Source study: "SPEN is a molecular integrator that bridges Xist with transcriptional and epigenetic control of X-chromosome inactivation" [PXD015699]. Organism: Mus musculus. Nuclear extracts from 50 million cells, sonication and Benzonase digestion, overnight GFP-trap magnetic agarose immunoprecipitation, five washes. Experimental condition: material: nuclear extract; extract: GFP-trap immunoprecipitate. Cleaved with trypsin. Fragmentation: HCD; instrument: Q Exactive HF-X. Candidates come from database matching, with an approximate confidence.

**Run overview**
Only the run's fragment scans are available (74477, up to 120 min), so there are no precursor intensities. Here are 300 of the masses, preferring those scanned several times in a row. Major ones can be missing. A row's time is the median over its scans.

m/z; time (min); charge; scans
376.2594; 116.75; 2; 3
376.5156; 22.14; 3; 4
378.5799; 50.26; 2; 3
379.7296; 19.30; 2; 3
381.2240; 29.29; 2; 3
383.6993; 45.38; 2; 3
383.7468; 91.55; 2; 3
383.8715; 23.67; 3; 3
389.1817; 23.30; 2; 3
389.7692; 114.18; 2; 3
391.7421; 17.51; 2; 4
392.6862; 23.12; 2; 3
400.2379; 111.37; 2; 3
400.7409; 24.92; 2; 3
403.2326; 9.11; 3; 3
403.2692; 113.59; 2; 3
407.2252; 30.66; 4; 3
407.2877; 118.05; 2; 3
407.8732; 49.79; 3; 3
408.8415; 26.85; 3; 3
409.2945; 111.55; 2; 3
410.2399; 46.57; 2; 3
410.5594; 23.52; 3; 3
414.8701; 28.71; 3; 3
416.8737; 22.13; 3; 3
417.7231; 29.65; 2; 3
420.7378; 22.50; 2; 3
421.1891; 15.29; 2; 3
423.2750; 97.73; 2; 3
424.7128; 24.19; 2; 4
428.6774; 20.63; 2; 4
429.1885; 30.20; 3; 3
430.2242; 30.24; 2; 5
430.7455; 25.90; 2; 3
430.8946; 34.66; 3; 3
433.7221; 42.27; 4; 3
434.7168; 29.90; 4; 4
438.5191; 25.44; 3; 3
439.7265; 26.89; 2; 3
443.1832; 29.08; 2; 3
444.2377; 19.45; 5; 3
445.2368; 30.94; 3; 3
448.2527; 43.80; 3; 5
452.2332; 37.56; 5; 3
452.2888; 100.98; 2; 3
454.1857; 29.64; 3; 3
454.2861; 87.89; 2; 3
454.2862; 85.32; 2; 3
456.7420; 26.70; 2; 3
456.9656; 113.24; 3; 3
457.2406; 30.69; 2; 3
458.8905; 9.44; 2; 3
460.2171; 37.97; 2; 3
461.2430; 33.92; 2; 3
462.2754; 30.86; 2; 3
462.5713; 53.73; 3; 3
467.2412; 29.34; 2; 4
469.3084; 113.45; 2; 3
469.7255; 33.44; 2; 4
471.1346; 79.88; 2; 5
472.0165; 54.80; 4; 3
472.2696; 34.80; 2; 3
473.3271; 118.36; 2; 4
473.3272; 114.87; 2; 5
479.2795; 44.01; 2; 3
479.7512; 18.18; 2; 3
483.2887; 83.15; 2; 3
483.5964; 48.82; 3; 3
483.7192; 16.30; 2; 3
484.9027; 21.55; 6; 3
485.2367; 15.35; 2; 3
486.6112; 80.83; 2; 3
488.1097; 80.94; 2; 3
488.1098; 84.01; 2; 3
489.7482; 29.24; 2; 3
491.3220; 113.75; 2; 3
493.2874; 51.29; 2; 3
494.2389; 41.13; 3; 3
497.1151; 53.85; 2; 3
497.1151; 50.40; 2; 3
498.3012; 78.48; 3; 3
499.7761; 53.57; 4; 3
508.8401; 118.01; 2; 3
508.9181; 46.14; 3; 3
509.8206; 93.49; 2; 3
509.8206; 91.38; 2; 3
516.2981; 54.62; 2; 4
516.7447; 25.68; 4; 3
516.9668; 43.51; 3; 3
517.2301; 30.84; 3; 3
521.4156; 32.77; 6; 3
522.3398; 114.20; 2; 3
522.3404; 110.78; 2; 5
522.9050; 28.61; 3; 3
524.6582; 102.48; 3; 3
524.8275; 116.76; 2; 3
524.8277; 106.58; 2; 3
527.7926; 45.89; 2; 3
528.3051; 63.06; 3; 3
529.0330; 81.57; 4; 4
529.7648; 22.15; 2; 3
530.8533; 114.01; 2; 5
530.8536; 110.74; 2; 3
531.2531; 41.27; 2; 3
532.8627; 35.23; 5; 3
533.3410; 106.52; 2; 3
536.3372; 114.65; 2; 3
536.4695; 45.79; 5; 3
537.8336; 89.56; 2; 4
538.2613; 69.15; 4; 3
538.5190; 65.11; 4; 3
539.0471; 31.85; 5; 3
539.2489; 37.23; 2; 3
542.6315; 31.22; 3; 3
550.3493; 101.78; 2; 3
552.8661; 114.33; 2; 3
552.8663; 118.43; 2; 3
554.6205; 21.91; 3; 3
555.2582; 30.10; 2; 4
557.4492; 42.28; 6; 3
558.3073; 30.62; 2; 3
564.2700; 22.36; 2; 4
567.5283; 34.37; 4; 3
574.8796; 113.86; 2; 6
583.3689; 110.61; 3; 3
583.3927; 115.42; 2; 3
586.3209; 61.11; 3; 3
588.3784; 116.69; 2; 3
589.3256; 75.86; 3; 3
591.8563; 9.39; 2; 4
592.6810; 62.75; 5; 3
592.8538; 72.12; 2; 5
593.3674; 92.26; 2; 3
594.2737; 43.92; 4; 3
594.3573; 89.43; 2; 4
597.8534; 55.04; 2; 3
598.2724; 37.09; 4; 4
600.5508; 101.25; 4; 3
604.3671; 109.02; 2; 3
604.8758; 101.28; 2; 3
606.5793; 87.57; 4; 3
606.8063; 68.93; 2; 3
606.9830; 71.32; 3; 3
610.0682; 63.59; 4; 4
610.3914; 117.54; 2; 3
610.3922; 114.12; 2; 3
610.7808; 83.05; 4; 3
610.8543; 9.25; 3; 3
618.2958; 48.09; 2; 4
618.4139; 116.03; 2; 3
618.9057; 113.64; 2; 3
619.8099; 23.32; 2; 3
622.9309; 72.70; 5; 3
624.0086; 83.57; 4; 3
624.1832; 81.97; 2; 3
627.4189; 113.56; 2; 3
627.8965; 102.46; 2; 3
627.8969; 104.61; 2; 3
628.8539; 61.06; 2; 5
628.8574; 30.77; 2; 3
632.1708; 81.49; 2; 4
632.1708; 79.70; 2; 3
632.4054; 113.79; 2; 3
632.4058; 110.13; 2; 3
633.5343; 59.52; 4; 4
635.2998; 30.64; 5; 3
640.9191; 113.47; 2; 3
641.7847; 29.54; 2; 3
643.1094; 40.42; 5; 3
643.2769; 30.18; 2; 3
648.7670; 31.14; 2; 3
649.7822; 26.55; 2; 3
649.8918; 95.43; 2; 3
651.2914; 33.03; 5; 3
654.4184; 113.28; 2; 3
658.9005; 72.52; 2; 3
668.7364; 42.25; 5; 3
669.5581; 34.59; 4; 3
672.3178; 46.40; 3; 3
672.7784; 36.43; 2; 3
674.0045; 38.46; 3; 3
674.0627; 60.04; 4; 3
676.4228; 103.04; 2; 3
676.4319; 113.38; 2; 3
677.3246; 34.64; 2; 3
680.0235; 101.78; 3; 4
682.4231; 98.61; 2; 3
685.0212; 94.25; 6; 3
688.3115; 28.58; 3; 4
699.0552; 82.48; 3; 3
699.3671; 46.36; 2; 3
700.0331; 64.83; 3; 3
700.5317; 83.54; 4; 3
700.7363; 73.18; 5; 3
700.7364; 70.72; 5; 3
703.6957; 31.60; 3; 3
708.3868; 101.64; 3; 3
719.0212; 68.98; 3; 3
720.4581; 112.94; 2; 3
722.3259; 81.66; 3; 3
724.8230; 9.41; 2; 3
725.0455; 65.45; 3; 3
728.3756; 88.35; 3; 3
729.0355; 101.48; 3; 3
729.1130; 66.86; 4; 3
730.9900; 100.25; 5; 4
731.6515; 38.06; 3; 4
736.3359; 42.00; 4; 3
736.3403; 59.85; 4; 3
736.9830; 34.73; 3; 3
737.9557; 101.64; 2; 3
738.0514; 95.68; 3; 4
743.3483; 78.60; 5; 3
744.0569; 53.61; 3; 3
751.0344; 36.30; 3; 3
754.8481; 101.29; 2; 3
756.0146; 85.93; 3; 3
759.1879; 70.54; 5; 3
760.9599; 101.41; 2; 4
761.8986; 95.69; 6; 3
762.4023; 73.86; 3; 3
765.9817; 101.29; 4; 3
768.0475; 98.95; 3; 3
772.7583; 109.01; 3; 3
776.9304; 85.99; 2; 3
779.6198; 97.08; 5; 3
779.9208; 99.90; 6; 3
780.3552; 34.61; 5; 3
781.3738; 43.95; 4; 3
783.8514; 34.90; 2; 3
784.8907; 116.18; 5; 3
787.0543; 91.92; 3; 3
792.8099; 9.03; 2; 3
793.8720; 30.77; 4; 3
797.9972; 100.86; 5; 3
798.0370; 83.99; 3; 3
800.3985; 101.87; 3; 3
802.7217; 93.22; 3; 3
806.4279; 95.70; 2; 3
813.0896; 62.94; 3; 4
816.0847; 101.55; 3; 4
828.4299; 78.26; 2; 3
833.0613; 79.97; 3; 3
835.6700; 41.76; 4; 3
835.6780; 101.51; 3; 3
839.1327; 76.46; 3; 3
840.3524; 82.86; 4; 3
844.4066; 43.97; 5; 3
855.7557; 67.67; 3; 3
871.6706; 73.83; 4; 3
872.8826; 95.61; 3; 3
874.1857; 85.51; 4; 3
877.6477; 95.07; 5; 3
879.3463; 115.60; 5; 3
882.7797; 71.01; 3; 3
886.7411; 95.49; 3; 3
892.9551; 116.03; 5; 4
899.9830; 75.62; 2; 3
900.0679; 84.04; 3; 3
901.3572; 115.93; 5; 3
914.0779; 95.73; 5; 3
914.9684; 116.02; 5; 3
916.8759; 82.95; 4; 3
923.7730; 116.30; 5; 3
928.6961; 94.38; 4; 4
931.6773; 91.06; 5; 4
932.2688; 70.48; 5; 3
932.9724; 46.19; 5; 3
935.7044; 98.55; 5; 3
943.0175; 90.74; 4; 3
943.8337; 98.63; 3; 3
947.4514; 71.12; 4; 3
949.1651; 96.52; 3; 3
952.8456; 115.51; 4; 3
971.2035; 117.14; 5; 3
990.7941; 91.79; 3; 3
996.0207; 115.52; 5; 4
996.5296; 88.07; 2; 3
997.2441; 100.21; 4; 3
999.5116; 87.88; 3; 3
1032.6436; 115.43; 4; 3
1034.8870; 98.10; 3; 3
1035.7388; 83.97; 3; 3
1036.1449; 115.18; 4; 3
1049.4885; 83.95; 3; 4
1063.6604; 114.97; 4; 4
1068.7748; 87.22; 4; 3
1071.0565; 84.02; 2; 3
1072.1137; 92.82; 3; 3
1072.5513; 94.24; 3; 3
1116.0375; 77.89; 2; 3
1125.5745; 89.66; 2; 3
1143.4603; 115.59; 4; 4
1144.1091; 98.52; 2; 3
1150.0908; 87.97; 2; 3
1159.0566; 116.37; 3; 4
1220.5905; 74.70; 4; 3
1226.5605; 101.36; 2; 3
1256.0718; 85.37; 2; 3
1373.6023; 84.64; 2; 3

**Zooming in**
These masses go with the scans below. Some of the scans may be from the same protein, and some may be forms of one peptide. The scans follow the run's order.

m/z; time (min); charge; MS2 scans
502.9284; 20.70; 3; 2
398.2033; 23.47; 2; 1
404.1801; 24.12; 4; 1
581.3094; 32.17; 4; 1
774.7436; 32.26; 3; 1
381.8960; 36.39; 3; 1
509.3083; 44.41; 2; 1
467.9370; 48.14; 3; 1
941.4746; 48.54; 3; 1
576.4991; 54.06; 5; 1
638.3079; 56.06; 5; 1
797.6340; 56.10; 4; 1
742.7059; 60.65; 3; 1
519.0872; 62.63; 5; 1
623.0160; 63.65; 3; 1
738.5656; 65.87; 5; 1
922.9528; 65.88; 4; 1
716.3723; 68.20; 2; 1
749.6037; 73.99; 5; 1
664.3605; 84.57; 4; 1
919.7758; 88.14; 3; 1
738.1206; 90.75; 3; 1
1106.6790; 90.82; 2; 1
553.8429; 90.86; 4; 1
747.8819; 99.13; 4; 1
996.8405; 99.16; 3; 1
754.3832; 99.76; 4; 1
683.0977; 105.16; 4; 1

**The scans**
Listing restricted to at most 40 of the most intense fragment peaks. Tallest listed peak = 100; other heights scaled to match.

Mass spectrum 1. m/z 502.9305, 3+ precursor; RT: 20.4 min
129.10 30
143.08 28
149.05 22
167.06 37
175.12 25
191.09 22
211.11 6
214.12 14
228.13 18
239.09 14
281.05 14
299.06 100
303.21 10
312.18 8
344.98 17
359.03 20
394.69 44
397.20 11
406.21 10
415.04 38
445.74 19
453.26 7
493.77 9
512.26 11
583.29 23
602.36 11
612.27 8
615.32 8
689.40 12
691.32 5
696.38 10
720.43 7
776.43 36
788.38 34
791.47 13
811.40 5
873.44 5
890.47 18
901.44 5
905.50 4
What each peak is: 175.12: y1 +R | 312.18: y2 +H | 512.26: y4 +AE | 583.29: y5 +A | 696.38: y6 +I | 612.27: b6 | 811.40: b8 +KA | 406.21: b8++ | 397.20: b8-H2O++
Best match: AGRPDDKAIAAEHR - 0.90
Protein: Chromodomain-helicase-DNA-binding protein 8 (Chd8, Q09XV5)

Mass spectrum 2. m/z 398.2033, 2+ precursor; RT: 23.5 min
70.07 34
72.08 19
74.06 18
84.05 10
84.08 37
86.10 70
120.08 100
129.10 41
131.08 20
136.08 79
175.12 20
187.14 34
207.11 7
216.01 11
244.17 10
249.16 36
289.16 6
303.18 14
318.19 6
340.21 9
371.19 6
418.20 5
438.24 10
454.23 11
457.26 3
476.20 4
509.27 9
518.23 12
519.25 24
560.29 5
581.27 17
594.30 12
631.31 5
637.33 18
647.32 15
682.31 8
What each peak is: 175.12: y1 +R | 303.18: y3 +AG | 418.20: y4 +D | 519.25: y5 +T | 682.31: y6 +Y | 249.16: a2 | 74.06: T immonium | 86.10: L/I immonium | 136.08: Y immonium
Best match: IYTDAGR - 0.99
Protein: DNA-directed RNA polymerase II subunit RPB2 (Polr2b, Q8CFI7)

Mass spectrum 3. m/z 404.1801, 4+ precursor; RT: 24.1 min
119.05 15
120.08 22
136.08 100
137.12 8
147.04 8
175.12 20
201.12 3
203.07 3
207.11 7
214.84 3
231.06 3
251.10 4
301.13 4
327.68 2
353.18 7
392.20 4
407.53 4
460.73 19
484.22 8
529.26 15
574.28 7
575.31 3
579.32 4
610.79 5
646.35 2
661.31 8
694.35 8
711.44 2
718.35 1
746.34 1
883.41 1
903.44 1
What each peak is: 175.12: y1 +R | 327.68: y4++ +RWH | 392.20: y5++ +E | 460.73: y6++ +H | 529.26: y7++ +H | 353.18: y7+++ | 610.79: y8++ +Y | 407.53: y8+++ | 484.22: y10+++ +DD | 251.10: a2 | 203.07: DD-CO internal | 231.06: DD internal | 301.13: YH internal | 136.08: Y immonium
Best match: YDDYHHERWHR - 0.99
Protein: Splicing factor 1 (Sf1, F6SRV1)

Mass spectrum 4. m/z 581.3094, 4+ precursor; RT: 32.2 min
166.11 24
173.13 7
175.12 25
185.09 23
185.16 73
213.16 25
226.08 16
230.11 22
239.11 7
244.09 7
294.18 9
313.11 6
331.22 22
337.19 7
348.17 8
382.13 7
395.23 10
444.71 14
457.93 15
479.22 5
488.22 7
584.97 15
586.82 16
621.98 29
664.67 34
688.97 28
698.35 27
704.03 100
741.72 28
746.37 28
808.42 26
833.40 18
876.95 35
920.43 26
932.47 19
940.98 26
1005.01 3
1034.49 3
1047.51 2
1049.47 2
What each peak is: 175.12: y1 +R | 331.22: y2 +R | 166.11: y2++ | 337.19: y5++ +NLD | 586.82: y9++ | 457.93: y11+++ +AK | 808.42: y13++ +ED | 876.95: y14++ +H | 584.97: y14+++ | 940.98: y15++ +Q | 1005.01: y16++ +Q | 704.03: y17+++ +T | 741.72: y18+++ +L | 213.16: b2 +VL | 664.67: b17+++ | 932.47: y15-NH3++ | 185.16: a2 | 230.11: TQ internal | 382.13: HED internal
Best match: VLTQQHEDAKELKENLDRR - 0.99
Protein: Protein Shroom2 (Shroom2, A2ALU4)
Probable second peptide in the scan: ENSSTSYTFK/2 at m/z 582.26, with 244.09: b2 | 294.18: y2 | 395.23: y3 | 746.37: y6 | 833.40: y7 | 920.43: y8

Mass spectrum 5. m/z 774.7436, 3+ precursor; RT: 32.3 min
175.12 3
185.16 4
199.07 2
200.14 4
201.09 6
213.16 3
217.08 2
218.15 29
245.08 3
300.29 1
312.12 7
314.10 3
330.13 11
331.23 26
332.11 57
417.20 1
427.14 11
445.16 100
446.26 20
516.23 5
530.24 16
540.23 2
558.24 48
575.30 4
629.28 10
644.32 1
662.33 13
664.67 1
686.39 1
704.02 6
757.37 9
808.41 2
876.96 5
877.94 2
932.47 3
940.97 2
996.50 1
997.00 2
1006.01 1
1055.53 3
Same neutral mass as scan 4, at another charge and at about the same time. Recurring here: scan 4's b2, y1, y13++, y14++, y15++ and y17+++.
What each peak is: 175.12: y1 +R | 686.39: y11++ | 808.41: y13++ +ED | 876.96: y14++ +H | 940.97: y15++ +Q | 1055.53: y17++ +TQ | 704.02: y17+++ | 213.16: b2 +VL | 996.50: b17++ | 932.47: y15-NH3++ | 185.16: a2 | 997.00: b17++ M+1
Best match: VLTQQHEDAKELKENLDRR - 0.90
Protein: Protein Shroom2 (Shroom2, A2ALU4)

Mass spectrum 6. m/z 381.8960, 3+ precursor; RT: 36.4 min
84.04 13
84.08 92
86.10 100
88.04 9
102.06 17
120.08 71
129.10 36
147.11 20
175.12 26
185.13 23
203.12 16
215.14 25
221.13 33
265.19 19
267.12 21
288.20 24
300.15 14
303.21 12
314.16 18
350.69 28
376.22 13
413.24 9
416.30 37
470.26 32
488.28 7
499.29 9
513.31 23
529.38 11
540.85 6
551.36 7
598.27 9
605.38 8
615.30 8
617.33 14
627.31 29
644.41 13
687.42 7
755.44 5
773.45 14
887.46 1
What each peak is: 147.11: y1 +K | 303.21: y2 +R | 416.30: y3 +L | 529.38: y4 +L | 265.19: y4++ | 644.41: y5 +D | 773.45: y6 +E | 615.30: b5 | 499.29: b8++ +LLR | 129.10: y1-H2O | 755.44: y6-H2O | 598.27: b5-NH3 | 376.22: parent-NH3+++ | 84.04: E-H2O immonium | 84.08: K-NH3 immonium | 86.10: L/I immonium | 88.04: D immonium | 102.06: E immonium
Best match: KEIEDLLRK - 0.99
Protein: Chromodomain-helicase-DNA-binding protein 8 (Chd8, Q09XV5) (or a close relative)

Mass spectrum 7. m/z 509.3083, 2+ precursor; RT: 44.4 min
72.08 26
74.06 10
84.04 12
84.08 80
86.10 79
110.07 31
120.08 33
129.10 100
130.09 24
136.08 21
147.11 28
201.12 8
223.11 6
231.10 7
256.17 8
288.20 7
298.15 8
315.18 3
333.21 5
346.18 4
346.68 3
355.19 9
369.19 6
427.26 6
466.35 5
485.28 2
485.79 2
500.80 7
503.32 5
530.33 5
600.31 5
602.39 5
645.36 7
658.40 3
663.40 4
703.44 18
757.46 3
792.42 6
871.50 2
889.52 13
What each peak is: 147.11: y1 +K | 333.21: y3 +SV | 503.32: y5 +GL | 602.39: y6 +V | 703.44: y7 +T | 889.52: y8 +W | 315.18: b2 +KW | 871.50: b8 | 129.10: y1-H2O | 130.09: y1-NH3 | 298.15: b2-NH3 | 500.80: parent-NH3++ | 72.08: V immonium | 74.06: T immonium | 84.08: K-NH3 immonium | 86.10: L/I immonium
Best match: KWTVGLSVK - 0.99
Protein: Lysine-rich nucleolar protein 1 (Knop1, Q9Z2Q2)

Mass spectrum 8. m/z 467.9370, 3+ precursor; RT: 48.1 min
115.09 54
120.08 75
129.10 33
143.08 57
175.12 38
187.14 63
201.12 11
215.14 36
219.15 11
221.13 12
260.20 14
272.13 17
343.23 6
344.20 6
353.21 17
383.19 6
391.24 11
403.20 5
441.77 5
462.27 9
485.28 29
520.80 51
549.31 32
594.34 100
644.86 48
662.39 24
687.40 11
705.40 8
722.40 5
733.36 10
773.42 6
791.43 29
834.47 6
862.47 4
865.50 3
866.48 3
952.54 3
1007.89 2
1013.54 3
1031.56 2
What each peak is: 175.12: y1 +R | 391.24: y6++ | 441.77: y7++ +T | 485.28: y8++ +S | 520.80: y9++ +A | 594.34: y10++ +F | 644.86: y11++ +T | 215.14: b2 +LT | 865.50: y7-NH3 | 952.54: y8-NH3 | 344.20: b3-H2O | 187.14: a2 | 201.12: LS internal | 120.08: F immonium
Best match: LTFASTLSHLRR - 0.99
Protein: DNA-directed RNA polymerase II subunit RPB2 (Polr2b, Q8CFI7)

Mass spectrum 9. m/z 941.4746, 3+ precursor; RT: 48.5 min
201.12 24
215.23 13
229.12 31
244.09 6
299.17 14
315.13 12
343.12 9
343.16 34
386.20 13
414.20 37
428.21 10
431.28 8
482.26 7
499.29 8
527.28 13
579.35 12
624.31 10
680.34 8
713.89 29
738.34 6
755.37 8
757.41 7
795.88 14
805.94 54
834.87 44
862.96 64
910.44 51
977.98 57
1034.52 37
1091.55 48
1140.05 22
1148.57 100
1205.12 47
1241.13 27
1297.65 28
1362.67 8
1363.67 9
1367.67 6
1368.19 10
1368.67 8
What each peak is: 431.28: y3 +KQR | 579.35: y9++ | 713.89: y12++ +PGD | 757.41: y13++ +S | 805.94: y14++ +P | 862.96: y15++ +N | 977.98: y17++ +DD | 1034.52: y18++ +L | 1091.55: y19++ +N | 1148.57: y20++ +N | 1205.12: y21++ +L | 1297.65: y23++ +NA | 229.12: b2 +VE | 343.16: b3 +N | 414.20: b4 +A | 527.28: b5 +L | 755.37: b7 +NN | 1140.05: y20-NH3++ | 624.31: b6-NH3 | 738.34: b7-NH3 | 201.12: a2 | 386.20: a4 | 499.29: a5 | 244.09: EN internal | 299.17: NAL internal | 315.13: ENA internal | 428.21: ENAL internal
Best match: VENALNNLDDNPSPGDRQSLLEKQR - 0.99
Protein: Protein Shroom2 (Shroom2, A2ALU4)

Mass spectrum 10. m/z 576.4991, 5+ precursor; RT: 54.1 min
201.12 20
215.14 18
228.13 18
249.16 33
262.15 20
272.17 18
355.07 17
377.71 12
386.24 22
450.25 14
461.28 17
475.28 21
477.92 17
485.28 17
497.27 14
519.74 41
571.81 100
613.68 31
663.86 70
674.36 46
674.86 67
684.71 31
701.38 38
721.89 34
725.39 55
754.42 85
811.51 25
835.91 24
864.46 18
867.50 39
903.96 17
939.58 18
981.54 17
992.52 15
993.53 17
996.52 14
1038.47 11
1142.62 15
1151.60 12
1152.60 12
What each peak is: 1142.62: y10 | 571.81: y10++ | 663.86: y12++ +PS | 835.91: y15++ +DDN | 754.42: b7 | 377.71: b7++ | 867.50: b8 +L | 981.54: b9 +N | 485.28: RQSL internal
Best match: LARVENALNNLDDNPSPGDRQSLLEK - 0.60
Protein: Protein Shroom2 (Shroom2, A2ALU4), if the peptide is right

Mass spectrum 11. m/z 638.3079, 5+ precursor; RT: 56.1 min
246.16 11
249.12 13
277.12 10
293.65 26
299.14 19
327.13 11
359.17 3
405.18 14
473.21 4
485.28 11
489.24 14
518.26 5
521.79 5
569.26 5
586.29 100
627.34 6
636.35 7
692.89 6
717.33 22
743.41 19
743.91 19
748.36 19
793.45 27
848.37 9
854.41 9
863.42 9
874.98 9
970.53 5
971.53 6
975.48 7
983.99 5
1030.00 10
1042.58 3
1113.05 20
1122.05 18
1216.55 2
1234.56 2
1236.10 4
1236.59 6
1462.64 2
What each peak is: 246.16: y2 +AR | 489.24: y4 +NE | 586.29: y5 +P | 293.65: y5++ | 717.33: y6 +M | 359.17: y6++ | 848.37: y7 +M | 473.21: y8++ +P | 277.12: b2 +FE | 405.18: b3 +Q | 518.26: b4 +I | 1030.00: b17++ | 1122.05: b19++ +PS | 748.36: b19+++ | 1236.10: b21++ +PM | 569.26: y5-NH3 | 863.42: b7-H2O | 1113.05: b19-H2O++ | 249.12: a2
Best match: FEQIYLSKPTHWERDGAPSPMMPNEAR - 0.90
Protein: DNA-directed RNA polymerase II subunit RPB2 (Polr2b, Q8CFI7)

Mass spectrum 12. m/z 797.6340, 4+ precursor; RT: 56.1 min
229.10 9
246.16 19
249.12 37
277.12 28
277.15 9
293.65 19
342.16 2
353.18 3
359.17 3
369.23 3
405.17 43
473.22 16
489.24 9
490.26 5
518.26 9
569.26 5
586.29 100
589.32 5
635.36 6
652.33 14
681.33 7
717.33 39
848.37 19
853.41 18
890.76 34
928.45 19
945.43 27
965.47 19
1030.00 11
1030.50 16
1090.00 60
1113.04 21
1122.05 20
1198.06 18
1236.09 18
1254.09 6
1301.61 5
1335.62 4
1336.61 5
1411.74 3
The same neutral mass as scan 11, at another charge and at about the same time. Recurring here: that scan's y2, y4, y5, y5++, y6, y6++, y7 and y8++.
What each peak is: 246.16: y2 +AR | 489.24: y4 +NE | 586.29: y5 +P | 293.65: y5++ | 717.33: y6 +M | 359.17: y6++ | 848.37: y7 +M | 945.43: y8 +P | 473.22: y8++ | 1090.00: y19++ | 1254.09: y22++ +LSK | 1335.62: y23++ +Y | 890.76: y23+++ | 928.45: y24+++ +I | 277.12: b2 +FE | 405.17: b3 +Q | 518.26: b4 +I | 681.33: b5 +Y | 1030.00: b17++ | 1122.05: b19++ +PS | 1236.09: b21++ +PM | 1301.61: b22++ +M | 569.26: y5-NH3 | 1113.04: b19-H2O++ | 249.12: a2 | 229.10: PM internal | 277.15: IY internal | 353.18: APSP internal | 1030.50: b17++ M+1
Best match: FEQIYLSKPTHWERDGAPSPMMPNEAR - 0.90
Protein: DNA-directed RNA polymerase II subunit RPB2 (Polr2b, Q8CFI7)

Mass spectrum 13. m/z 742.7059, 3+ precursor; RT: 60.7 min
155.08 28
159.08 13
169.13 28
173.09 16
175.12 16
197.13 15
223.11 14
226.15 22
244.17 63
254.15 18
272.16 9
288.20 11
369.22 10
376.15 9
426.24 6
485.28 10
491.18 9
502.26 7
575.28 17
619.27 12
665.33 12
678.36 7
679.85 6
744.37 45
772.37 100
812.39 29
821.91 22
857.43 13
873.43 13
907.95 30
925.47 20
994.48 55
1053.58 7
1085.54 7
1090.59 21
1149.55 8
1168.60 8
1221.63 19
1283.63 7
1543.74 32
What each peak is: 244.17: y2 +PK | 502.26: y5 +NSG | 665.33: y6 +Y | 812.39: y7 +F | 925.47: y8 +I | 1053.58: y9 +K | 1168.60: y10 +D | 1283.63: y11 +D | 1543.74: y13 +PY | 772.37: y13++ | 821.91: y14++ +V | 857.43: y15++ +A | 907.95: y16++ +T | 159.08: b2 +SA | 226.15: y2-H2O | 155.08: GP internal | 169.13: PV-CO internal | 173.09: TA internal | 197.13: PV internal | 254.15: GPV internal | 272.16: VTA internal | 369.22: PVTA internal | 376.15: PYD internal | 491.18: PYDD internal | 619.27: PYDDK internal
Best match: SAGPVTAVPYDDKIFYNSGPK - 0.99
Protein: Tudor domain-containing protein 3 (Tdrd3, Q91W18)

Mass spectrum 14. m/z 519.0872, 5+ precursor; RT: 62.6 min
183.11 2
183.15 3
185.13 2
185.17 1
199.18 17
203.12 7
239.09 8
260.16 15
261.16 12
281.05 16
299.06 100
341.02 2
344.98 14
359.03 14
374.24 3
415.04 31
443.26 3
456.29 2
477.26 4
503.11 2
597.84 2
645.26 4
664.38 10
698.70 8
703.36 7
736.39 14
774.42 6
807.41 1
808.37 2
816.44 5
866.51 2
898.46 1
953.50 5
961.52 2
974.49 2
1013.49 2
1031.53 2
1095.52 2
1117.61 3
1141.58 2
What each peak is: 703.36: y6 | 816.44: y7 +L | 953.50: y8 +H | 477.26: y8++ | 597.84: y10++ +KI | 698.70: y17+++ | 736.39: y18+++ +I
Best match: SALIIEQRELEDKIHLGEEQLK - 0.90
Protein: Protein Shroom2 (Shroom2, A2ALU4)

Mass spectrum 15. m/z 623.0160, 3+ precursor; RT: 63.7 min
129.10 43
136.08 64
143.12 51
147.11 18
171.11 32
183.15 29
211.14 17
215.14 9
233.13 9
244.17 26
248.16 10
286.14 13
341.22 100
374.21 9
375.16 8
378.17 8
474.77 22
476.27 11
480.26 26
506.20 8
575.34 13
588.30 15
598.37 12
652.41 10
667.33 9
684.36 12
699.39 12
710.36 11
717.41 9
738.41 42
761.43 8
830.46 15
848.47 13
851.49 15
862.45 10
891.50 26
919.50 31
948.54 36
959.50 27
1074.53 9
What each peak is: 147.11: y1 +K | 248.16: y2 +T | 476.27: y4 +DI | 575.34: y5 +V | 738.41: y6 +Y | 851.49: y7 +L | 948.54: y8 +P | 474.77: y8++ | 598.37: b5 | 761.43: b6 +Y | 848.47: b7 +S | 919.50: b8 +A | 129.10: y1-H2O | 830.46: b7-H2O | 891.50: a8 | 374.21: PLY internal | 378.17: YVD internal | 588.30: PLYVD internal | 136.08: Y immonium
Best match: LRNLTYSAPLYVDITK - 0.99
Protein: DNA-directed RNA polymerase II subunit RPB2 (Polr2b, Q8CFI7)
Probable second peptide in the scan: GLDPYNMLPPK/2 at m/z 622.82, with 171.11: b2 | 244.17: y2 | 286.14: b3 | 341.22: y3 | 699.39: y6 | 862.45: y7 | 959.50: y8 | 1074.53: y9

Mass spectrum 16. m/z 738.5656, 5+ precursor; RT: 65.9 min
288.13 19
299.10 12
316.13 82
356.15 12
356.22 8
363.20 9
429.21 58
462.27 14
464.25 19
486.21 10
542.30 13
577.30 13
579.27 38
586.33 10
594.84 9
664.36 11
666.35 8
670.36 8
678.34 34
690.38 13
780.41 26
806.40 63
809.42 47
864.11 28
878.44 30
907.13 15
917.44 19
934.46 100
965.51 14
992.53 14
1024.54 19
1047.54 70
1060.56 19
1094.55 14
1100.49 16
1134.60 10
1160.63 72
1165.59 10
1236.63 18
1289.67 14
What each peak is: 462.27: y4 | 577.30: y5 +D | 690.38: y6 +I | 1060.56: y9 +QEL | 594.84: y10++ +K | 1134.60: y20++ | 780.41: y21+++ +A | 809.42: y22+++ +S | 1100.49: b9
Best match: MKDLQEPEEYSAGDLDHDLSVKKQELIDSISR - 0.90
Protein: Protein Shroom2 (Shroom2, A2ALU4)
Probable second peptide in the scan: WELLQQVDTSTR/2 at m/z 738.38, with 316.13: b2 | 363.20: y3 | 429.21: b3 | 464.25: y4 | 542.30: b4 | 579.27: y5 | 670.36: b5 | 678.34: y6 | 806.40: y7 | 934.46: y8 | 1047.54: y9 | 1160.63: y10 | 1289.67: y11

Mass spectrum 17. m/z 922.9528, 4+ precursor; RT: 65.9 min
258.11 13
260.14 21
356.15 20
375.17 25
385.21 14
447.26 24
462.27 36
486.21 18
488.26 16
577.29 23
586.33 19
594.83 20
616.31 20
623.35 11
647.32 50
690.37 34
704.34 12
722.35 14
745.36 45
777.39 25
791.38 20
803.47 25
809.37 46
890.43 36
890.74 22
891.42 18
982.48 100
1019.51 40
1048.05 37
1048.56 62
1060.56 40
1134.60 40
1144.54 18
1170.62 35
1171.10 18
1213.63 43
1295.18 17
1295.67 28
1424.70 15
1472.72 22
Same neutral mass as scan 16, in a different charge state and at about the same time. The peaks in common include that scan's y4, y5, y6, y9, y10++ and y20++.
What each peak is: 462.27: y4 | 577.29: y5 +D | 690.37: y6 +I | 803.47: y7 +L | 1060.56: y9 +QE | 594.83: y10++ +K | 623.35: y16+++ | 1048.56: y18++ +LD | 1134.60: y20++ +GD | 1213.63: y22++ +SA | 1295.18: y23++ +Y | 1472.72: y26++ +PEE | 260.14: b2 +MK | 375.17: b3 +D | 488.26: b4 +L | 616.31: b5 +Q | 745.36: b6 +E | 586.33: y10-NH3++ | 258.11: QE internal | 356.15: EPE internal
Best match: MKDLQEPEEYSAGDLDHDLSVKKQELIDSISR - 0.99
Protein: Protein Shroom2 (Shroom2, A2ALU4)

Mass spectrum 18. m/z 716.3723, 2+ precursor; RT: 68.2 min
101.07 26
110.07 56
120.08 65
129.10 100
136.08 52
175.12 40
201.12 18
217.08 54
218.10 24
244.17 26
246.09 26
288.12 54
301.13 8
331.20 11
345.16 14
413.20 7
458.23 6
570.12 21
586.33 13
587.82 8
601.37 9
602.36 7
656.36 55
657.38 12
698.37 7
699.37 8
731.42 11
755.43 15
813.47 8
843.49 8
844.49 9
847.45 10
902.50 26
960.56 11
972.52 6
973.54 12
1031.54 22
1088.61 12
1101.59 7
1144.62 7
What each peak is: 244.17: y2 +PK | 331.20: y3 +S | 656.36: y6 +PID | 755.43: y7 +V | 902.50: y8 +F | 1031.54: y9 +E | 1144.62: y10 +L | 217.08: b2 +SE | 288.12: b3 +A | 129.10: y1-H2O | 413.20: PIDS internal | 120.08: F immonium
Best match: SEALEFVPIDSPK - 0.99
Protein: Lysine-rich nucleolar protein 1 (Knop1, Q9Z2Q2)

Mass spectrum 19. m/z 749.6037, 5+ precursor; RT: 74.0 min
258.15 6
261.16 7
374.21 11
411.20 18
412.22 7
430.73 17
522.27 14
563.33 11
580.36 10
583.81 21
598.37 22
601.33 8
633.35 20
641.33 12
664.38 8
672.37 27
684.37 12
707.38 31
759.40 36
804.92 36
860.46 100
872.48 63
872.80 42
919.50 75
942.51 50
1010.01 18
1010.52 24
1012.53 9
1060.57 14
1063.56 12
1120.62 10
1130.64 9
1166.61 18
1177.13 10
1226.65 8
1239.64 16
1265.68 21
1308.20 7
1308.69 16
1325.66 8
What each peak is: 412.22: y3 +HQK | 641.33: y5 +TQ | 1010.52: y8 +QLQ | 1325.66: y11 +GEE | 1012.53: y17++ | 1177.13: y20++ +DIT | 1226.65: y21++ +V | 1308.20: y22++ +Y | 872.48: y22+++ | 942.51: y24+++ +PL | 598.37: b5 | 919.50: b8 +YSA | 258.15: y2-NH3 | 580.36: b5-H2O | 374.21: PLY internal | 1308.69: y22++ M+1
Best match: LRNLTYSAPLYVDITKTVIKEGEEQLQTQHQK - 0.90
Protein: DNA-directed RNA polymerase II subunit RPB2 (Polr2b, Q8CFI7)

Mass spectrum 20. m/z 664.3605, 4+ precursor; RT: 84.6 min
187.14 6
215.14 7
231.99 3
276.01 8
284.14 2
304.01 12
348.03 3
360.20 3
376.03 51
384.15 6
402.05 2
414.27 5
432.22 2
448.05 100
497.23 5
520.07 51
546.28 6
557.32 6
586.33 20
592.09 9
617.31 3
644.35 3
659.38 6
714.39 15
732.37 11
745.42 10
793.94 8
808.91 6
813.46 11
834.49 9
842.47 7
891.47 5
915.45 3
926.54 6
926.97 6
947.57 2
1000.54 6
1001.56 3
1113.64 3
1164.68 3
What each peak is: 414.27: y4 | 1164.68: y13 | 745.42: y16++ +PPM | 793.94: y17++ +P | 842.47: y18++ +P
Best match: AAPWTSFLPPPPPMPGSGLGPGKPGLK - 0.60
Protein: Survival motor neuron protein (Smn1, P97801), if the peptide is right

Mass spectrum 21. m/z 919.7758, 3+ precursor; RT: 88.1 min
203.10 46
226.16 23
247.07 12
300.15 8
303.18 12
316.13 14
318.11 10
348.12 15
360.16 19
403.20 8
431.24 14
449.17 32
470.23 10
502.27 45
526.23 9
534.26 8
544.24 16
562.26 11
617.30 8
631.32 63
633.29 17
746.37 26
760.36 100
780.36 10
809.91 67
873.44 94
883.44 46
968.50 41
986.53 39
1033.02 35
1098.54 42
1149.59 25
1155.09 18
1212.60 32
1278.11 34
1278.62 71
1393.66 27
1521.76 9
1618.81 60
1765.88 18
What each peak is: 303.18: y2 +QR | 502.27: y4 +AQ | 631.32: y5 +E | 760.36: y6 +E | 873.44: y7 +L | 986.53: y8 +L | 1149.59: y9 +Y | 1393.66: y11 +DE | 1521.76: y12 +K | 1618.81: y13 +P | 809.91: y13++ | 1765.88: y14 +F | 883.44: y14++ | 968.50: y16++ +GI | 1033.02: y17++ +E | 1098.54: y18++ +M | 1155.09: y19++ +L | 1212.60: y20++ +D | 1278.11: y21++ +M | 203.10: b2 +TT | 449.17: b4 +MD | 562.26: b5 +L | 316.13: b3-H2O | 544.24: b5-H2O | 534.26: a5 | 226.16: PK internal | 247.07: MD internal | 300.15: EGI internal | 318.11: MEG internal | 348.12: TMD internal | 360.16: MDL internal | 470.23: PKDE internal | 633.29: PKDEY internal | 746.37: PKDEYL internal | 1278.62: y21++ M+1
Best match: TTMDLMEGIFPKDEYLLEEAQQR - 0.99
Protein: Protein Shroom2 (Shroom2, A2ALU4)

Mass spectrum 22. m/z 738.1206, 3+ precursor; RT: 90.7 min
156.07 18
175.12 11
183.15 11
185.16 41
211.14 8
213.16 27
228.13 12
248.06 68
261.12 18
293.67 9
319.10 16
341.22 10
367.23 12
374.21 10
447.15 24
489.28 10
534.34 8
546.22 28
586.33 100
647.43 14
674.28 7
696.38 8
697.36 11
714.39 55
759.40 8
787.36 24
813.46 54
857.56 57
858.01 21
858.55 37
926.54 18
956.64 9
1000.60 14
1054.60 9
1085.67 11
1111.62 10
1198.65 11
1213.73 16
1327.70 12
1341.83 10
What each peak is: 175.12: y1 +R | 534.34: y4 +IVF | 647.43: y5 +I | 857.56: y7 +PI | 956.64: y8 +V | 1085.67: y9 +E | 1213.73: y10 +Q | 1341.83: y11 +K | 858.01: y14++ +PYI | 1000.60: y17++ +ATL | 213.16: b2 +IV | 367.23: b4-H2O | 185.16: a2 | 374.21: LPY internal | 759.40: PYIKQE internal
Best match: IVATLPYIKQEVPIIIVFR - 0.99
Protein: DNA-directed RNA polymerase II subunit RPB2 (Polr2b, Q8CFI7)

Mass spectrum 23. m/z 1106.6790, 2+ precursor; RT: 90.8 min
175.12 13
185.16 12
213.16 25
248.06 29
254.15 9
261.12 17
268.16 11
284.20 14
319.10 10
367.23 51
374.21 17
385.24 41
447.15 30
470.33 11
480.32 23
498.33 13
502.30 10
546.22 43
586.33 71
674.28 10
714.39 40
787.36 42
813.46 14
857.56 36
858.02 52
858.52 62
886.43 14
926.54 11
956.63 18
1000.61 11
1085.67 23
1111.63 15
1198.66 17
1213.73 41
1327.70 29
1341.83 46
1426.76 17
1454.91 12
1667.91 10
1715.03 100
The same neutral mass as scan 22, at another charge and at about the same time. Shared peaks include scan 22's y1, y7, y8, y9, y10, y11, y14++ and y17++.
What each peak is: 175.12: y1 +R | 857.56: y7 | 956.63: y8 +V | 1085.67: y9 +E | 1213.73: y10 +Q | 1341.83: y11 +K | 1454.91: y12 +I | 1715.03: y14 +PY | 858.02: y14++ | 1000.61: y17++ +ATL | 213.16: b2 +IV | 284.20: b3 +A | 385.24: b4 +T | 498.33: b5 +L | 367.23: b4-H2O | 480.32: b5-H2O | 185.16: a2 | 470.33: a5 | 261.12: PY internal | 374.21: LPY internal | 502.30: PYIK internal | 858.52: y14++ M+1
Best match: IVATLPYIKQEVPIIIVFR - 0.99
Protein: DNA-directed RNA polymerase II subunit RPB2 (Polr2b, Q8CFI7)

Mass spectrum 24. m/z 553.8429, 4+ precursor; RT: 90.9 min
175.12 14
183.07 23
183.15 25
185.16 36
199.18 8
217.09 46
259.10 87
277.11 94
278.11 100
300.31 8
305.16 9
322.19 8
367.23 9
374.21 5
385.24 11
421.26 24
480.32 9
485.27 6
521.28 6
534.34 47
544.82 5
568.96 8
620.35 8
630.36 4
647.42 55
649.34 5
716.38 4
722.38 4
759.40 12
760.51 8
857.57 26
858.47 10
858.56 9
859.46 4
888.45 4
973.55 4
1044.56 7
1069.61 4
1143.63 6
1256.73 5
The same neutral mass as scan 23, in a different charge state and at about the same time. Shared peaks include scan 23's b4, y1 and y7.
What each peak is: 175.12: y1 +R | 322.19: y2 +F | 421.26: y3 +V | 534.34: y4 +I | 647.42: y5 +I | 760.51: y6 +I | 857.57: y7 +P | 385.24: b4 | 1256.73: b11 | 305.16: y2-NH3 | 367.23: b4-H2O | 480.32: b5-H2O | 620.35: b11-NH3++ | 185.16: a2 | 374.21: LPY internal | 485.27: KQEV internal | 630.36: PYIKQ internal
Best match: IVATLPYIKQEVPIIIVFR - 0.99
Protein: DNA-directed RNA polymerase II subunit RPB2 (Polr2b, Q8CFI7)

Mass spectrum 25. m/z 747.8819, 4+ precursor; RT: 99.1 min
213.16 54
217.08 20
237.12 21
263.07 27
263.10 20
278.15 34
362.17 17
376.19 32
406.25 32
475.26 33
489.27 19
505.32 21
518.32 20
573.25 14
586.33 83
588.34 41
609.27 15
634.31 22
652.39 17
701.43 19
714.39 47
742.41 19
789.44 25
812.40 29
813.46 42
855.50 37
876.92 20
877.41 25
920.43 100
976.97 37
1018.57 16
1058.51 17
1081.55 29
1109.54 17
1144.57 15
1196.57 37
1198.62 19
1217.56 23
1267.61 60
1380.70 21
What each peak is: 278.15: y2 +MK | 406.25: y3 +K | 505.32: y4 +V | 652.39: y5 +F | 789.44: y6 +H | 1081.55: y8 +YE | 1196.57: y9 +D | 1267.61: y10 +A | 634.31: y10++ | 1380.70: y11 +L | 812.40: y13++ +EN | 876.92: y14++ +E | 920.43: y15++ +S | 976.97: y16++ +L | 1058.51: y17++ +Y | 213.16: b2 +IV | 475.26: b4 +FD | 588.34: b5 +I | 701.43: b6 +L | 855.50: b8-H2O | 1018.57: b9-H2O | 217.08: SE internal | 263.10: FD internal | 362.17: VFD internal | 376.19: FDI internal | 489.27: FDIL internal | 877.41: y14++ M+1
Best match: IVFDILATYLSEENLADYEHFVKMK - 0.99
Protein: Protein Shroom2 (Shroom2, A2ALU4)

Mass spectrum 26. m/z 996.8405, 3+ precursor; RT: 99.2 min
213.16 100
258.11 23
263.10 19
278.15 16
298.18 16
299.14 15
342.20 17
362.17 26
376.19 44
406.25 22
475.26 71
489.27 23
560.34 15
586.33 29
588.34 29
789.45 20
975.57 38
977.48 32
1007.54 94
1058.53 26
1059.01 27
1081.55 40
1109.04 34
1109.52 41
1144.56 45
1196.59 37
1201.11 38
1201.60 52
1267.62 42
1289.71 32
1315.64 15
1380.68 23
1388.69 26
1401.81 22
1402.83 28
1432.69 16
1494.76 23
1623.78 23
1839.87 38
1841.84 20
Same neutral mass as scan 25, at another charge and at about the same time. Shared peaks include that scan's b5, y2, y3, y6, y8, y9, y10 and y11.
What each peak is: 278.15: y2 +MK | 406.25: y3 +K | 789.45: y6 +HFV | 1081.55: y8 +YE | 1196.59: y9 +D | 1267.62: y10 +A | 1380.68: y11 +L | 1623.78: y13 +EN | 1839.87: y15 +SE | 1109.04: y18++ +TYL | 1144.56: y19++ +A | 1201.11: y20++ +L | 1388.69: y23++ +FDI | 213.16: b2 +IV | 475.26: b4 +FD | 588.34: b5 +I | 1494.76: b13 | 263.10: FD internal | 342.20: DIL internal | 362.17: VFD internal | 376.19: FDI internal | 489.27: FDIL internal
Best match: IVFDILATYLSEENLADYEHFVKMK - 0.99
Protein: Protein Shroom2 (Shroom2, A2ALU4)

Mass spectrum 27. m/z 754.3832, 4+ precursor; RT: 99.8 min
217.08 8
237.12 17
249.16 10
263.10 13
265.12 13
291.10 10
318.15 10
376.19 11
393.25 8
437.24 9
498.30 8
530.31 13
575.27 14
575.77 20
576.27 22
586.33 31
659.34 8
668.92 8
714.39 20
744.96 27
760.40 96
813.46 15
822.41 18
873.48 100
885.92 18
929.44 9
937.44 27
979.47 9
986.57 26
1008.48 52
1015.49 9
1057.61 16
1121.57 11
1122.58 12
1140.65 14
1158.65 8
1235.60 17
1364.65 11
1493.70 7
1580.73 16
What each peak is: 393.25: y3 +FVK | 530.31: y4 +H | 659.34: y5 +E | 822.41: y6 +Y | 937.44: y7 +D | 1008.48: y8 +A | 1121.57: y9 +L | 1235.60: y10 +N | 1364.65: y11 +E | 1493.70: y12 +E | 1580.73: y13 +S | 979.47: y16++ +TYL | 498.30: b4 | 760.40: b6 +FD | 873.48: b7 +I | 437.24: b7++ | 986.57: b8 +L | 1057.61: b9 +A | 1158.65: b10 +T | 1140.65: b10-H2O | 217.08: SE internal | 237.12: TY-CO internal | 263.10: FD internal | 265.12: TY internal | 376.19: FDI internal | 1122.58: y9 M+1
Best match: ERIVFDILATYLSEENLADYEHFVK - 0.98
Protein: Protein Shroom2 (Shroom2, A2ALU4)

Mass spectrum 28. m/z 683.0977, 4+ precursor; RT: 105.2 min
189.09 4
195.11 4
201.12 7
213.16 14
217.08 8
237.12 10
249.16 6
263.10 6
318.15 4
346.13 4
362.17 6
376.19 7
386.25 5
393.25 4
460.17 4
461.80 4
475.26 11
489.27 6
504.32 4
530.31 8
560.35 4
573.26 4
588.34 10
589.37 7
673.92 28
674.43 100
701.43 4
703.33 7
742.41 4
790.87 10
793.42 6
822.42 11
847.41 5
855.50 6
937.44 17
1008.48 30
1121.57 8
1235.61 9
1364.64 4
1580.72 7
Against scan 25, this peptide measures about 259.14 Da lighter. Shared peaks include scan 25's b2, b4, b5 and b6. Shifted by that mass: scan 25's y5 to 393.25 (y3 here), y6 to 530.31 (y4 here), y8 to 822.42 (y6 here), y9 to 937.44 (y7 here), y10 to 1008.48 (y8 here).
What each peak is: 393.25: y3 +FVK | 530.31: y4 +H | 822.42: y6 +YE | 937.44: y7 +D | 1008.48: y8 +A | 1121.57: y9 +L | 1235.61: y10 +N | 1364.64: y11 +E | 1580.72: y13 +SE | 790.87: y13++ | 847.41: y14++ +L | 213.16: b2 +IV | 475.26: b4 +FD | 588.34: b5 +I | 701.43: b6 +L | 855.50: b8-H2O | 560.35: a5 | 362.17: VFD internal | 376.19: FDI internal | 460.17: SEEN internal | 489.27: FDIL internal
Best match: IVFDILATYLSEENLADYEHFVK - 0.99
Protein: Protein Shroom2 (Shroom2, A2ALU4)

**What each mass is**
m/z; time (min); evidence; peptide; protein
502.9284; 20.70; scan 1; AGRPDDKAIAAEHR; Chd8
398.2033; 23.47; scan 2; IYTDAGR; Polr2b
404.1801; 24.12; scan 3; YDDYHHERWHR; Sf1
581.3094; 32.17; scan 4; VLTQQHEDAKELKENLDRR; Shroom2
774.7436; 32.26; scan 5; VLTQQHEDAKELKENLDRR; Shroom2
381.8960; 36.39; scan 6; KEIEDLLRK; Chd8 (or a close relative)
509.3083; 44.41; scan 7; KWTVGLSVK; Knop1
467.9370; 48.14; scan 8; LTFASTLSHLRR; Polr2b
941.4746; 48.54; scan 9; VENALNNLDDNPSPGDRQSLLEKQR; Shroom2
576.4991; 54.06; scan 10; LARVENALNNLDDNPSPGDRQSLLEK (uncertain); Shroom2, if the peptide is right
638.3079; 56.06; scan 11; FEQIYLSKPTHWERDGAPSPMMPNEAR; Polr2b
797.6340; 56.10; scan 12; FEQIYLSKPTHWERDGAPSPMMPNEAR; Polr2b
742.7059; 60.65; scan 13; SAGPVTAVPYDDKIFYNSGPK; Tdrd3
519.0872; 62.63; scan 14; SALIIEQRELEDKIHLGEEQLK; Shroom2
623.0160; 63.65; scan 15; LRNLTYSAPLYVDITK; Polr2b
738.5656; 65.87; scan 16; MKDLQEPEEYSAGDLDHDLSVKKQELIDSISR; Shroom2
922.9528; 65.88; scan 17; MKDLQEPEEYSAGDLDHDLSVKKQELIDSISR; Shroom2
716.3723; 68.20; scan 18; SEALEFVPIDSPK; Knop1
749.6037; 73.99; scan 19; LRNLTYSAPLYVDITKTVIKEGEEQLQTQHQK; Polr2b
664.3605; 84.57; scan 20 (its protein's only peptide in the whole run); AAPWTSFLPPPPPMPGSGLGPGKPGLK (uncertain); Smn1, if the peptide is right (rests on one peptide)
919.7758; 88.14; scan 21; TTMDLMEGIFPKDEYLLEEAQQR; Shroom2
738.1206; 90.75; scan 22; IVATLPYIKQEVPIIIVFR; Polr2b
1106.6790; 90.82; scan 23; IVATLPYIKQEVPIIIVFR; Polr2b
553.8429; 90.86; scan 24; IVATLPYIKQEVPIIIVFR; Polr2b
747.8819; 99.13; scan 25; IVFDILATYLSEENLADYEHFVKMK; Shroom2
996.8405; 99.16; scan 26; IVFDILATYLSEENLADYEHFVKMK; Shroom2
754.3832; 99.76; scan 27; ERIVFDILATYLSEENLADYEHFVK; Shroom2
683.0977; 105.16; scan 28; IVFDILATYLSEENLADYEHFVK; Shroom2

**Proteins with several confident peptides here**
- Scans 1 and 6: 2 peptides of Chromodomain-helicase-DNA-binding protein 8 (Chd8, Q09XV5). These scans cover residues 1303-1311 and 1662-1675 of its 2582 residues. 1 of the peptides could also come from a close relative.
- Scans 2, 8, 11, 12, 15, 19, 22, 23 and 24: 6 peptides of DNA-directed RNA polymerase II subunit RPB2 (Polr2b, Q8CFI7). These scans cover residues 88-146, 256-274, 473-484 and 614-620 of its 1174 residues.
- Scans 4, 5, 9, 14, 16, 17, 21, 25, 26, 27 and 28: 8 peptides of Protein Shroom2 (Shroom2, A2ALU4). These scans cover residues 1210-1232, 1280-1311 and 1377-1469 of its 1481 residues. Scan 10 may belong here too.
- Scans 7 and 18: 2 peptides of Lysine-rich nucleolar protein 1 (Knop1, Q9Z2Q2). These scans cover residues 251-263 and 357-365 of its 478 residues.